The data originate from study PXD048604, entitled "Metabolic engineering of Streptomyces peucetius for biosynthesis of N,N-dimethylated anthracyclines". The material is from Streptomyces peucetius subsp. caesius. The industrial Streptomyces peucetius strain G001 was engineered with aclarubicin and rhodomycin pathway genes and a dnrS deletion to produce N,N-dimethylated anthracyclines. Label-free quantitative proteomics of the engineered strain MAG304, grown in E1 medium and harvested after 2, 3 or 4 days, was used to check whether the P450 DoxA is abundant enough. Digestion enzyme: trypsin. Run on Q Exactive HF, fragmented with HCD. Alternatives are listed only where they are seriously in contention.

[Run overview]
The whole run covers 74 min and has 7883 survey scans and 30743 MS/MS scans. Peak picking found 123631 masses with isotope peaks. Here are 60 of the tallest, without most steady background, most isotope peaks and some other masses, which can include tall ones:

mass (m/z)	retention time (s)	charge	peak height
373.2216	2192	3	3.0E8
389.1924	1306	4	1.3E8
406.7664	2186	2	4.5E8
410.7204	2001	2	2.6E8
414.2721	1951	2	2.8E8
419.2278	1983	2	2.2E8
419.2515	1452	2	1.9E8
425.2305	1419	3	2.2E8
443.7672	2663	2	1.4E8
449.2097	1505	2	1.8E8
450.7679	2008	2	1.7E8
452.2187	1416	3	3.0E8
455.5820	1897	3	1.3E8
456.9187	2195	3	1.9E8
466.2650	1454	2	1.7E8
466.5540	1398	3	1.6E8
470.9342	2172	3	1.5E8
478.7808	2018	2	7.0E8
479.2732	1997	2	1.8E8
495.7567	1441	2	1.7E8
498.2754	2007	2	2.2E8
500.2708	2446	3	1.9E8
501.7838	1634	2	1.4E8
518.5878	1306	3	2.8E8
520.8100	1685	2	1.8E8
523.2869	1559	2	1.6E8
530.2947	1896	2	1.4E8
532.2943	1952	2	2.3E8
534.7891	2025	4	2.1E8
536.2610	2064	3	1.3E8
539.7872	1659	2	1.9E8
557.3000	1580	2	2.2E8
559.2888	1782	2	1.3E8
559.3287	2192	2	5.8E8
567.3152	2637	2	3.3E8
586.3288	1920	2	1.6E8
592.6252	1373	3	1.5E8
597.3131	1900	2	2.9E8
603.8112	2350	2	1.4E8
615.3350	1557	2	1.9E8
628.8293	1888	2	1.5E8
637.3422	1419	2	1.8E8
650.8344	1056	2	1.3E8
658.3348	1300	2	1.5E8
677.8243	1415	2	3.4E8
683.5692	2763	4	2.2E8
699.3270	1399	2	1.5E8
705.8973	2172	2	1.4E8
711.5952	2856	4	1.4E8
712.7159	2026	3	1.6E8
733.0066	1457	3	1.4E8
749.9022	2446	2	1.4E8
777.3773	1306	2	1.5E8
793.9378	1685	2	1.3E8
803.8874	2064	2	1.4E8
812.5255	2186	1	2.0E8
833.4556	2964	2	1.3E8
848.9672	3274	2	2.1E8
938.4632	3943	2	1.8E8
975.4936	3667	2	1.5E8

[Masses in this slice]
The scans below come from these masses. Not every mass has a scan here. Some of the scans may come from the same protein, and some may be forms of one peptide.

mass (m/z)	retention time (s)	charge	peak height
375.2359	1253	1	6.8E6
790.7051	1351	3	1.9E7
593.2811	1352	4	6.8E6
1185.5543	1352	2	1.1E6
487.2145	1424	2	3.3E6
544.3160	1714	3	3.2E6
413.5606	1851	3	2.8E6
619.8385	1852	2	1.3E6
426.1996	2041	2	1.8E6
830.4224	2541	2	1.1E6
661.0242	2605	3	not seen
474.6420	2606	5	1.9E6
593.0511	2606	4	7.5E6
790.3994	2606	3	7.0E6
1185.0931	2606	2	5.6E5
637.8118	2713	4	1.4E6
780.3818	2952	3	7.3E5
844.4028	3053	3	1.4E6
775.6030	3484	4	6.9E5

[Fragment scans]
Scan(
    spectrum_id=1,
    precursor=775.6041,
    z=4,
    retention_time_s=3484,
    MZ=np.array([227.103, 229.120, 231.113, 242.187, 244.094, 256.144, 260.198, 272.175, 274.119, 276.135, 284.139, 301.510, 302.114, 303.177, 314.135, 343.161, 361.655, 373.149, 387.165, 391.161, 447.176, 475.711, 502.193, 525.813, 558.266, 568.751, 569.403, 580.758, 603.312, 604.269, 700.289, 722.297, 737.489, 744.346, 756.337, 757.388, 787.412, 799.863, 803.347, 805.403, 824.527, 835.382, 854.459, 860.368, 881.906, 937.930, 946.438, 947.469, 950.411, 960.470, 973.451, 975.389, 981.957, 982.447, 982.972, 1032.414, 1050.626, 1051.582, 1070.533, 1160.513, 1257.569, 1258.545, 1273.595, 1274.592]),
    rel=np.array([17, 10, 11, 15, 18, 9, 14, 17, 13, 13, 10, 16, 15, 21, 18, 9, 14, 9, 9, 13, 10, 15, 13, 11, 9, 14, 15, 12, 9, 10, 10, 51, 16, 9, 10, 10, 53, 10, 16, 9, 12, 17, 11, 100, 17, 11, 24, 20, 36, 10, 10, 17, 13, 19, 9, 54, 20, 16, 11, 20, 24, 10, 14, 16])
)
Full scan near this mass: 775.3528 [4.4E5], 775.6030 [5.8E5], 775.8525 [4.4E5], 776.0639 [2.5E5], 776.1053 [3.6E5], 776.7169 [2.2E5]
Best hit: GHHDFGAIDWAEFQDVLKGN[Deamidated]GPC[Carbamidomethyl]NEQR with an M+1 precursor (prob. 90%)
Protein: 1,2-phenylacetyl-CoA epoxidase subunit A (paaA, A0ABY6IBH4)
Fragment assignments:
y2 303.177
y6 803.347
y7 860.368
y8 975.389
y9 1032.414
y10 1160.513
y10²⁺ 580.758
y11 1273.595
y13²⁺ 744.346
y15²⁺ 881.906
y16²⁺ 946.438
y17²⁺ 981.957
b4 447.176
b7 722.297
b7²⁺ 361.655
b8 835.382
b9 950.411
b9²⁺ 475.711
b10²⁺ 568.751
b11²⁺ 604.269
y14-NH3²⁺ 799.863
y16-NH3²⁺ 937.930
y17-NH3²⁺ 973.451
b3-H2O 314.135
internal ID 229.120
internal LK 242.187
internal QD 244.094
internal DW-CO 274.119
internal FQ 276.135
internal DW 302.114
internal QDV 343.161
internal DWA 373.149
internal WAE 387.165
internal FQD 391.161
internal DWAE 502.193
y11 isotope 1274.592

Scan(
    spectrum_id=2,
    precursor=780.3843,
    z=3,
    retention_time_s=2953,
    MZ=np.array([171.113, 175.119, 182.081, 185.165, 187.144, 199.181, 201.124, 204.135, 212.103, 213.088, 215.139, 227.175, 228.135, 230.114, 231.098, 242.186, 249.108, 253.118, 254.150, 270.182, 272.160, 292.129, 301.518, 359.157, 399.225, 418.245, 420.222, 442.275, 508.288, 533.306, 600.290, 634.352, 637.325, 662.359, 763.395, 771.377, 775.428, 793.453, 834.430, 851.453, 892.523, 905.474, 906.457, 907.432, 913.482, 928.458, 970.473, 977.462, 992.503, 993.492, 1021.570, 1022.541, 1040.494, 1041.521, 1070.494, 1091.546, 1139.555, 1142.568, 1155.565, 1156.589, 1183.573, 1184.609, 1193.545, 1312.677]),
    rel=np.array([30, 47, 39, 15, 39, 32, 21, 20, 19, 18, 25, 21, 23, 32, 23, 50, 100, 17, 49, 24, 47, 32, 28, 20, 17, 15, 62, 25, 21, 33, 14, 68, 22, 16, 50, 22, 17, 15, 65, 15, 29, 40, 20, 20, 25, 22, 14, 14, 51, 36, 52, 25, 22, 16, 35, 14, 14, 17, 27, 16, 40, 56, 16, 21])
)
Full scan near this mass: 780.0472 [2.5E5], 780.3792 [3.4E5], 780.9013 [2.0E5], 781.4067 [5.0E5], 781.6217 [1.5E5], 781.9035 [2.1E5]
Best hit: VQDEAGHGLYLYSAAETLGTSR with an M+1 precursor (prob. 99%)
Protein: 1,2-phenylacetyl-CoA epoxidase subunit A (paaA, A0ABY6IBH4)
Fragment assignments:
y1 175.119
y4 420.222
y5 533.306
y6 634.352
y7 763.395
y8 834.430
y9 905.474
y10 992.503
y11 1155.565
b2 228.135
b9 907.432
b10 1070.494
b11 1183.573
internal SAA-H2O 212.103
internal SAA 230.114
internal TLG-H2O 254.150
internal TLG 272.160
internal SAAE 359.157

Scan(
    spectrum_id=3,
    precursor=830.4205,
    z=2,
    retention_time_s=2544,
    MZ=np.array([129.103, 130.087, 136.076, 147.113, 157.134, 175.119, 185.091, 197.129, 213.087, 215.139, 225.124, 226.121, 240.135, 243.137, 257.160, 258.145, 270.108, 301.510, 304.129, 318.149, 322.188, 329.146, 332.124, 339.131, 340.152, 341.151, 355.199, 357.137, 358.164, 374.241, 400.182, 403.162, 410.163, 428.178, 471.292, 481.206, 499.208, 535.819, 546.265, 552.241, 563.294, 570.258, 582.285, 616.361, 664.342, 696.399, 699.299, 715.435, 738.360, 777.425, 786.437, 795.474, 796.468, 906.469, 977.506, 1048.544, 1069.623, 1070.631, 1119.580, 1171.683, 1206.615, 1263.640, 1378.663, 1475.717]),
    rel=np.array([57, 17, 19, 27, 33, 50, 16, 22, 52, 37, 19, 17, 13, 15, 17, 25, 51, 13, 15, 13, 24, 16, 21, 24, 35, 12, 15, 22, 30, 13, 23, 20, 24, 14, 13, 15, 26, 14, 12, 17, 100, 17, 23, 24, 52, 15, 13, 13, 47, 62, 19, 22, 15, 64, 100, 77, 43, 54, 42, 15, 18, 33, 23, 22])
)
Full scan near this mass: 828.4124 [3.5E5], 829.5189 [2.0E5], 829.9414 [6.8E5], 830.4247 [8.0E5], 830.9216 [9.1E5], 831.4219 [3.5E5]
Best hit: ALPDGSAAAELTPGAYR (prob. 99%)
Protein: ABC transporter ATP-binding protein (OGH68_08335, A0ABY6I3D5)
Fragment assignments:
y1 175.119
y5 563.294
y6 664.342
y7 777.425
y8 906.469
y9 977.506
y10 1048.544
y11 1119.580
y12 1206.615
y13 1263.640
y14 1378.663
y15 1475.717
y15²⁺ 738.360
y5-NH3 546.265
a2 157.134
internal PD-CO 185.091
internal LT-H2O 197.129
internal PD 213.087
internal LT 215.139
internal EL-H2O 225.124
internal PGA 226.121
internal EL 243.137
internal PDG 270.108
internal PDGSA 428.178
Y immonium 136.076

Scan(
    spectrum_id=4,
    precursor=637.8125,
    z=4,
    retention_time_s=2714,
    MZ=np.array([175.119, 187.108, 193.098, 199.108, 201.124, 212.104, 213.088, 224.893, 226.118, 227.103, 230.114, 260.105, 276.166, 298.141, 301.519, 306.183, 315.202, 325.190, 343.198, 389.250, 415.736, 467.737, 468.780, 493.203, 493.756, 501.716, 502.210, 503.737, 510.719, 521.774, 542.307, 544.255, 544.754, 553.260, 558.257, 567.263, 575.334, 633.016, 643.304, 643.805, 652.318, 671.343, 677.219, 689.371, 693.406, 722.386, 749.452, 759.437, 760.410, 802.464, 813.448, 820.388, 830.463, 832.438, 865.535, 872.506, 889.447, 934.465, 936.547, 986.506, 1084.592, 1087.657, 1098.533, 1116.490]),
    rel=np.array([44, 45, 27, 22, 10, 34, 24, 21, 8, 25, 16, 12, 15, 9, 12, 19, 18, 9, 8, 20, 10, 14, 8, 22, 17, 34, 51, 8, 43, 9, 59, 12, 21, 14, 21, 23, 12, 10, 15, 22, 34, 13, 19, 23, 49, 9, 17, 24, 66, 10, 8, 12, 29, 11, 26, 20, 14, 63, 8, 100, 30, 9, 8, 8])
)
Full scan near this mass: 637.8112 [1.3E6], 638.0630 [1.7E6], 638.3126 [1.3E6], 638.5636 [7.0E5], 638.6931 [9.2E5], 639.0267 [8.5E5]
Best hit: QMAQHAHSEIIGMQPEANWITR (prob. 99%)
Protein: 1,2-phenylacetyl-CoA epoxidase subunit A (paaA, A0ABY6IBH4)
Fragment assignments:
y1 175.119
y2 276.166
y3 389.250
y4 575.334
y5 689.371
y6 760.410
y7 889.447
y8 986.506
y8²⁺ 493.756
b2 260.105
b9²⁺ 510.719
b10²⁺ 567.263
b12²⁺ 652.318
b9-H2O²⁺ 501.716
b9-NH3²⁺ 502.210
b10-NH3 1116.490
b10-H2O²⁺ 558.257
b12-H2O²⁺ 643.304
b12-NH3²⁺ 643.805
internal PEA 298.141

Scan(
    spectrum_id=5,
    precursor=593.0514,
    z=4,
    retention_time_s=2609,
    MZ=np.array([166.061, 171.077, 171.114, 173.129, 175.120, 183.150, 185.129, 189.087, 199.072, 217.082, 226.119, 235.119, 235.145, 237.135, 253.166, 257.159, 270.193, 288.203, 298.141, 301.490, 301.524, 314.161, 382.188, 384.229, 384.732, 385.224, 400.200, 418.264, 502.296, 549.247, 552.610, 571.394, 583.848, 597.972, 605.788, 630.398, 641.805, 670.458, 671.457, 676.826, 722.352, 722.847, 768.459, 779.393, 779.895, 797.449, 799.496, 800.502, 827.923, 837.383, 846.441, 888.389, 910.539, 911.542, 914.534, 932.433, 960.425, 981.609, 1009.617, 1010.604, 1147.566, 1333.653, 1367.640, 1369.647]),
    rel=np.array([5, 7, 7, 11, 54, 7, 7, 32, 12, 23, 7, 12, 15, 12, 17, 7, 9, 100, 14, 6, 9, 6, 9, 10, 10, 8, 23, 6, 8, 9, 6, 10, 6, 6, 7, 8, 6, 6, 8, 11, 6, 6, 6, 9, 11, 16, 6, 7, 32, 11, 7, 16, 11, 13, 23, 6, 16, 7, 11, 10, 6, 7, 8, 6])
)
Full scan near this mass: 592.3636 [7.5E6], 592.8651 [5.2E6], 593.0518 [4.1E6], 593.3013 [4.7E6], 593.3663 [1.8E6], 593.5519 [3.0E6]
Best hit: DTVYVHPPQWYTDHKVDLR (prob. 99%)
Fragment assignments:
y1 175.120
y2 288.203
y4 502.296
y5 630.398
y6²⁺ 384.229
y12²⁺ 779.393
y13²⁺ 827.923
y14³⁺ 597.972
b2 217.082
y3-H2O 385.224
y11-NH3²⁺ 722.352
b2-H2O 199.072
b3-H2O 298.141
b11-NH3 1369.647
a2 189.087
internal PQ 226.119
internal HP 235.119
internal VH 237.135
internal YVH 400.200
y12²⁺ isotope 779.895
Probably co-isolated: IRDEVLALVR, 2+, precursor 592.36. Ions: b2 270.193, y5 571.394, y6 670.458, b7 797.449, b8 910.539, y8 914.534

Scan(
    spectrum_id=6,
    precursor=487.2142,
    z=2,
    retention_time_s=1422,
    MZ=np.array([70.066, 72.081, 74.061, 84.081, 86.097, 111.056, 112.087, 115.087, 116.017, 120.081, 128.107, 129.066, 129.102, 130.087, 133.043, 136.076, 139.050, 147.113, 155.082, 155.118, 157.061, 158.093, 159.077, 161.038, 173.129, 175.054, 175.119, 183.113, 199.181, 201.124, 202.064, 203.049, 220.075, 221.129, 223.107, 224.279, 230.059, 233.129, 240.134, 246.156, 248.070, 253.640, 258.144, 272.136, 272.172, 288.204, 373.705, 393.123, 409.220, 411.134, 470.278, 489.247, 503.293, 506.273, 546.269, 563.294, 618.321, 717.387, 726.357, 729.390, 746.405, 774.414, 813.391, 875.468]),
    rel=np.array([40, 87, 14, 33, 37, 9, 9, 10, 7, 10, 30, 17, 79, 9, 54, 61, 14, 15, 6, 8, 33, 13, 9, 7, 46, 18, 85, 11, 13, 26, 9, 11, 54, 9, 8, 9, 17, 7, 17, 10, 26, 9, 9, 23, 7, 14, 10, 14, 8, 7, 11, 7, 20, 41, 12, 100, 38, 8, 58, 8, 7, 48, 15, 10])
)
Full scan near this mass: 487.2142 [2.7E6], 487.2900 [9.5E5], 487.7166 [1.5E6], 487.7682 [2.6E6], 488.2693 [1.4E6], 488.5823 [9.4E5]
Best hit: C[Carbamidomethyl]SYGPYAR (prob. 99%)
Protein: 1,2-phenylacetyl-CoA epoxidase subunit A (paaA, A0ABY6IBH4)
Fragment assignments:
y1 175.119
y2 246.156
y3 409.220
y4 506.273
y4²⁺ 253.640
y5 563.294
y6 726.357
y7 813.391
b2 248.070
b3 411.134
y1-NH3 158.093
y4-NH3 489.247
y5-NH3 546.269
b2-H2O 230.059
b3-H2O 393.123
a1 133.043
a2 220.075
internal GP 155.082
P immonium 70.066
R-NH3 immonium 112.087
Y immonium 136.076

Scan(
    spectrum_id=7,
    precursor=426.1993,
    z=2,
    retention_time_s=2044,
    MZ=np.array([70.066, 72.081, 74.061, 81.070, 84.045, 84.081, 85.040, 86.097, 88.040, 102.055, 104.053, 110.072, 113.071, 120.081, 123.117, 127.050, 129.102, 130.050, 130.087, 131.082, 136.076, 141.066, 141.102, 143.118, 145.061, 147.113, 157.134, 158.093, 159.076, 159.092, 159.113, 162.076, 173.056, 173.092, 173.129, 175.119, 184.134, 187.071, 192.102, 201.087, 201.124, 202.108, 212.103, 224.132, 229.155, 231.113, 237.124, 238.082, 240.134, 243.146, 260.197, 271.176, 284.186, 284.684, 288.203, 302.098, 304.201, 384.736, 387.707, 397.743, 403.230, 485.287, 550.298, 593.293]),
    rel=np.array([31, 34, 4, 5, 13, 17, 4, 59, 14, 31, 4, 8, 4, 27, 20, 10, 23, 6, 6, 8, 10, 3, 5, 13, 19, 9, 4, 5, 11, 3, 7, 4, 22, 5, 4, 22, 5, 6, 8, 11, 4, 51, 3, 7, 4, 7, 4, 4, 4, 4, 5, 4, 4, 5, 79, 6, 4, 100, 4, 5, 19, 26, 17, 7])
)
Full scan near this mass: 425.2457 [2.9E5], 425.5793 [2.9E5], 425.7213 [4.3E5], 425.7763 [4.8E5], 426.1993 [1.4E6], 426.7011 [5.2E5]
Best hit: DGEFDLR (prob. 99%)
Protein: DUF397 domain-containing protein (OGH68_27030, A0ABY6ID12)
Fragment assignments:
y1 175.119
y2 288.203
y3 403.230
y4 550.298
b2 173.056
b3 302.098
y1-NH3 158.093
y2-NH3 271.176
a1 88.040
a2 145.061
E-H2O immonium 84.045
L/I immonium 86.097
E immonium 102.055
F immonium 120.081

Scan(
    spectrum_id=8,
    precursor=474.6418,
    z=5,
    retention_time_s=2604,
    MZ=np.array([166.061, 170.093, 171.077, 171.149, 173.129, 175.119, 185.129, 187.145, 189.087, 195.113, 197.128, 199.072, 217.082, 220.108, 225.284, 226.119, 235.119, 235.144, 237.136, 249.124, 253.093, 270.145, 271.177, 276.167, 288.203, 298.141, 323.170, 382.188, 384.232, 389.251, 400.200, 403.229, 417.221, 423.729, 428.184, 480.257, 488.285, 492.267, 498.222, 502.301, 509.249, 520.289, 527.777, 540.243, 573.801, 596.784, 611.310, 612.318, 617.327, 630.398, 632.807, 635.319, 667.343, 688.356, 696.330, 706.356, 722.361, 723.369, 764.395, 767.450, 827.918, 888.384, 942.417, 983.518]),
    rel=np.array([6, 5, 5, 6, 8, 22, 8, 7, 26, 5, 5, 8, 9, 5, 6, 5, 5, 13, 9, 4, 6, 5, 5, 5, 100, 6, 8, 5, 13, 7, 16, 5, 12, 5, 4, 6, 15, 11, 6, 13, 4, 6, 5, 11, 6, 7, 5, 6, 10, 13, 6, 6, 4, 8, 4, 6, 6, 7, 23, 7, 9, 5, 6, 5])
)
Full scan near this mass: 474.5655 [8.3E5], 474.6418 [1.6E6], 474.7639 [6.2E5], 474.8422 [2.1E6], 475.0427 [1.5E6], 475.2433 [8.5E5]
Same neutral mass as scan 5, in a different charge state and at about the same time. Shared peaks include scan 5's b2, y1, y2, y4, y5, y6²⁺ and y13²⁺.
Best hit: DTVYVHPPQWYTDHKVDLR (prob. 99%)
Fragment assignments:
y1 175.119
y2 288.203
y3 403.229
y4 502.301
y5 630.398
y6 767.450
y6²⁺ 384.232
y8 983.518
y8²⁺ 492.267
y9²⁺ 573.801
y13²⁺ 827.918
b2 217.082
y2-NH3 271.177
y11-NH3²⁺ 722.361
b2-H2O 199.072
b3-H2O 298.141
a2 189.087
internal PP 195.113
internal PQ 226.119
internal HP 235.119
internal VH 237.136
internal DH 253.093
internal PPQ 323.170
internal YVH 400.200
internal DHKV 480.257
internal PPQW 509.249

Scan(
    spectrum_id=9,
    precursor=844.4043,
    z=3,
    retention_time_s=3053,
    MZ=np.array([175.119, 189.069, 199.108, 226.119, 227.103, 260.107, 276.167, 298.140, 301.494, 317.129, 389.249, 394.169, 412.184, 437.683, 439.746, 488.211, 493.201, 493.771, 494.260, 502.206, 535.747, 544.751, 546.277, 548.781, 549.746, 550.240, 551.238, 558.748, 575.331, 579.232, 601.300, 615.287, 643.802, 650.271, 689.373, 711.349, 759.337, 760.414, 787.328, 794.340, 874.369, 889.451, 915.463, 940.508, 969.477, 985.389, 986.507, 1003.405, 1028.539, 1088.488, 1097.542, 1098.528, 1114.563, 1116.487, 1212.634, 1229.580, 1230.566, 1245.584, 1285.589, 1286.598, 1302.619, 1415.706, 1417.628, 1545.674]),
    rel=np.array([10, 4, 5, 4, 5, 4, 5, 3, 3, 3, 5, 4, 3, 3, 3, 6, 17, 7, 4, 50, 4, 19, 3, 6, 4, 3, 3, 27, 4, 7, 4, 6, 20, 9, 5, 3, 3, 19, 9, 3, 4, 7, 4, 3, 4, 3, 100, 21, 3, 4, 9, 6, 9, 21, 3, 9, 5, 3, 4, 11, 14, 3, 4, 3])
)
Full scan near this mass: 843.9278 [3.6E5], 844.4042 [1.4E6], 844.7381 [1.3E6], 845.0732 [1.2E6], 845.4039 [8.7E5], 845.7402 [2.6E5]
Against scan 4, this peptide measures about 17.03 Da lighter. Recurring here: that scan's y1, y2, y3, y4, y5, y6, y7 and y8. Shifted by that mass, divided by the ion's charge: scan 4's b9²⁺ to 502.206, b10²⁺ to 558.748, b12²⁺ to 643.802.
Best hit: [Gln->pyro-Glu]-QMAQHAHSEIIGMQPEANWITR (prob. 99%)
Protein: 1,2-phenylacetyl-CoA epoxidase subunit A (paaA, A0ABY6IBH4)
Fragment assignments:
y1 175.119
y2 276.167
y3 389.249
y4 575.331
y5 689.373
y6 760.414
y7 889.451
y8 986.507
y9 1114.563
y10 1245.584
y11 1302.619
y12 1415.706
b5 579.232
b6 650.271
b7 787.328
b7²⁺ 394.169
b8 874.369
b8²⁺ 437.683
b9 1003.405
b9²⁺ 502.206
b10 1116.487
b10²⁺ 558.748
b11 1229.580
b11²⁺ 615.287
b12 1286.598
b12²⁺ 643.802
b13 1417.628
b14 1545.674
y8-NH3 969.477
y9-NH3 1097.542
y9-H2O²⁺ 548.781
y11-NH3 1285.589
b6-NH3²⁺ 317.129
b9-H2O 985.389
b9-H2O²⁺ 493.201
b10-H2O²⁺ 549.746
b10-NH3²⁺ 550.240
a5 551.238
a7 759.337
a10 1088.488
internal GM 189.069
internal PE-CO 199.108
internal QP 226.119
internal PE 227.103
internal MQ 260.107
internal PEA 298.140
internal PEAN 412.184
internal PEANWI 711.349

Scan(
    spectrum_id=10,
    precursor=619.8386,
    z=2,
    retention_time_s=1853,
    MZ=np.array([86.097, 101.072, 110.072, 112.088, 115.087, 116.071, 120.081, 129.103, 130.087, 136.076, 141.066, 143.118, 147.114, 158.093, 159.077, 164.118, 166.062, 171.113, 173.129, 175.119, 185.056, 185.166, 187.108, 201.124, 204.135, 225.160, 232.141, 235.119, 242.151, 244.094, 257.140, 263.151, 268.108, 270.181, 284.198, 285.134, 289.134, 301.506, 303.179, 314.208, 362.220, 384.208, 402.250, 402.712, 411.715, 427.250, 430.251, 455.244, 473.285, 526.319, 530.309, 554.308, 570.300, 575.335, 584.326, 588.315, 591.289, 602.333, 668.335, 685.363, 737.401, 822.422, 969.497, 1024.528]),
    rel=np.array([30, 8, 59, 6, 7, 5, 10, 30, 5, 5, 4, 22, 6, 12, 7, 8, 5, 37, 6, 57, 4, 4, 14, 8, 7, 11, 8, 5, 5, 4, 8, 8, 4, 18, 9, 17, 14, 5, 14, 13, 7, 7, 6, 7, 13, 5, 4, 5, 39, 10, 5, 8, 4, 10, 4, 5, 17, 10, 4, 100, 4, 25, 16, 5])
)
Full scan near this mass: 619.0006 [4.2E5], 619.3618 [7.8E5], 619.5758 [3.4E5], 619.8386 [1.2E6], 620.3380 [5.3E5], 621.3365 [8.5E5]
Best hit: VAVFHPDAQVR (prob. 99%)
Fragment assignments:
y1 175.119
y3 402.250
y4 473.285
y5 588.315
y6 685.363
y7 822.422
y7²⁺ 411.715
y8 969.497
y10²⁺ 570.300
b2 171.113
b3 270.181
b5 554.308
y1-NH3 158.093
y6-NH3 668.335
y7-H2O²⁺ 402.712
a2 143.118
internal HP 235.119
internal FH-CO 257.140
internal FH 285.134
internal AVFH 455.244
Q immonium 101.072
H immonium 110.072
R-NH3 immonium 112.088
F immonium 120.081

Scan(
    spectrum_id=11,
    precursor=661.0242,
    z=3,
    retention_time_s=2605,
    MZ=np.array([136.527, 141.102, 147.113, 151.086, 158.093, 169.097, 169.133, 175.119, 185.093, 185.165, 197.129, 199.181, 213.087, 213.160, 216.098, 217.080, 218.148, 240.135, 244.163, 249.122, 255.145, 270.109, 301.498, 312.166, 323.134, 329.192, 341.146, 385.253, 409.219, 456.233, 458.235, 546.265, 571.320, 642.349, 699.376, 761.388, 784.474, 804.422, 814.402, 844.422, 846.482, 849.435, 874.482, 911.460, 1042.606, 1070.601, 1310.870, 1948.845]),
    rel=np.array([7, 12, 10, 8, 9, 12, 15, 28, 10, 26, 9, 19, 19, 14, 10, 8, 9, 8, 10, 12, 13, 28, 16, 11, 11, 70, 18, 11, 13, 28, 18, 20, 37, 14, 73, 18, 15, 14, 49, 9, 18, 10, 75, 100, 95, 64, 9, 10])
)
Best hit: LLADRYAAPVPDGALEPGR (prob. 99%)
Fragment assignments:
y1 175.119
y3 329.192
y4 458.235
y5 571.320
y6 642.349
y7 699.376
y8 814.402
y9 911.460
y9²⁺ 456.233
b8 874.482
b10 1070.601
y1-NH3 158.093
y3-NH3 312.166
a2 199.181
a8 846.482
a10 1042.606
internal AP-CO 141.102
internal AP 169.097
internal PV-CO 169.133
internal PD-CO 185.093
internal PV 197.129
internal PD 213.087
internal AAP 240.135
internal PDG 270.109
internal PDGA 341.146

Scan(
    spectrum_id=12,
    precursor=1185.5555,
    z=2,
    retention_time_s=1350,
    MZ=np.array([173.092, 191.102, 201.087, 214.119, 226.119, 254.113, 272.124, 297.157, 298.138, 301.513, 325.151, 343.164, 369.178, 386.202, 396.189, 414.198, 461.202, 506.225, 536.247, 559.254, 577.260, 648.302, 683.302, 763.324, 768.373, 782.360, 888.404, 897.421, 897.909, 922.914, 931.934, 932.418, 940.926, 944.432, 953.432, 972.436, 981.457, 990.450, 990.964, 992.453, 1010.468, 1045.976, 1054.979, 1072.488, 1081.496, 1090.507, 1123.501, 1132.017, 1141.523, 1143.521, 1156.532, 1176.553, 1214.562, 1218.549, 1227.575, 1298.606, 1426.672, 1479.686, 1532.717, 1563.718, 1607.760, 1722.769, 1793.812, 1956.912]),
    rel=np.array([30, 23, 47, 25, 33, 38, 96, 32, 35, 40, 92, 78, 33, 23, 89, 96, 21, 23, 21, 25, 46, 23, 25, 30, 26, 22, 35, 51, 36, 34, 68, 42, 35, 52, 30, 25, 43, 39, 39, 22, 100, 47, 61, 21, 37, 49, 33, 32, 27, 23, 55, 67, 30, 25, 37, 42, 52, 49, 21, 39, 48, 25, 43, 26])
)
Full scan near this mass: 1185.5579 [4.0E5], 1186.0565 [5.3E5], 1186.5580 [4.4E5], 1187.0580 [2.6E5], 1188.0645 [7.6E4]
Best hit: EAAAAYADKHQAAQHTESVEATA (prob. 99%)
Protein: 1,2-phenylacetyl-CoA epoxidase subunit A (paaA, A0ABY6IBH4)
Fragment assignments:
y2 191.102
y9 944.432
y10 1072.488
y11 1143.521
y12 1214.562
y14 1479.686
y15 1607.760
y18 1956.912
b2 201.087
b3 272.124
b4 343.164
b5 414.198
b6 577.260
b7 648.302
b8 763.324
b11 1156.532
b12 1227.575
b13 1298.606
b14 1426.672
b15 1563.718
b15²⁺ 782.360
b17 1793.812
b17²⁺ 897.421
b18²⁺ 940.926
b19²⁺ 990.450
b20²⁺ 1054.979
b21²⁺ 1090.507
b3-H2O 254.113
b4-H2O 325.151
b5-H2O 396.189
b6-H2O 559.254
b10-H2O 1010.468
b17-H2O²⁺ 888.404
b18-H2O²⁺ 931.934
b18-NH3²⁺ 932.418
b19-H2O²⁺ 981.457
b20-H2O²⁺ 1045.976
b21-H2O²⁺ 1081.496
b22-H2O²⁺ 1132.017
a2 173.092
a5 386.202
precursor-H2O²⁺ 1176.553
internal AAA 214.119

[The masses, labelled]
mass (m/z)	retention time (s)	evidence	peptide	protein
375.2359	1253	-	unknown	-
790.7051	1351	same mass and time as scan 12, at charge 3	EAAAAYADKHQAAQHTESVEATA	paaA
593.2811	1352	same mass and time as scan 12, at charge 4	EAAAAYADKHQAAQHTESVEATA	paaA
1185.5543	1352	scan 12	EAAAAYADKHQAAQHTESVEATA	paaA
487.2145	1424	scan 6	C[Carbamidomethyl]SYGPYAR	paaA
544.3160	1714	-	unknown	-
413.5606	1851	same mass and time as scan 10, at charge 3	VAVFHPDAQVR	-
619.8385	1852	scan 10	VAVFHPDAQVR	-
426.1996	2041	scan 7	DGEFDLR	DUF397 domain-containing protein (A0ABY6ID12)
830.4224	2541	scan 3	ALPDGSAAAELTPGAYR	ABC transporter ATP-binding protein (A0ABY6I3D5)
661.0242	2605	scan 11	LLADRYAAPVPDGALEPGR	-
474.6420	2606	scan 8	DTVYVHPPQWYTDHKVDLR	-
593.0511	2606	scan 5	DTVYVHPPQWYTDHKVDLR	-
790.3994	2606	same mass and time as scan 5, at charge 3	DTVYVHPPQWYTDHKVDLR	-
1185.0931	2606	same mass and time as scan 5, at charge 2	DTVYVHPPQWYTDHKVDLR	-
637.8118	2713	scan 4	QMAQHAHSEIIGMQPEANWITR	paaA
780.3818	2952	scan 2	VQDEAGHGLYLYSAAETLGTSR with an M+1 precursor	paaA
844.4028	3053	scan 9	[Gln->pyro-Glu]-QMAQHAHSEIIGMQPEANWITR	paaA
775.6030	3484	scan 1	GHHDFGAIDWAEFQDVLKGN[Deamidated]GPC[Carbamidomethyl]NEQR with an M+1 precursor	paaA

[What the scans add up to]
- Scans 1, 2, 4, 6, 9 and 12: 5 peptides of 1,2-phenylacetyl-CoA epoxidase subunit A (paaA, A0ABY6IBH4). These scans cover residues 40-61, 75-96, 145-152, 258-284 and 300-322 of its 322 residues.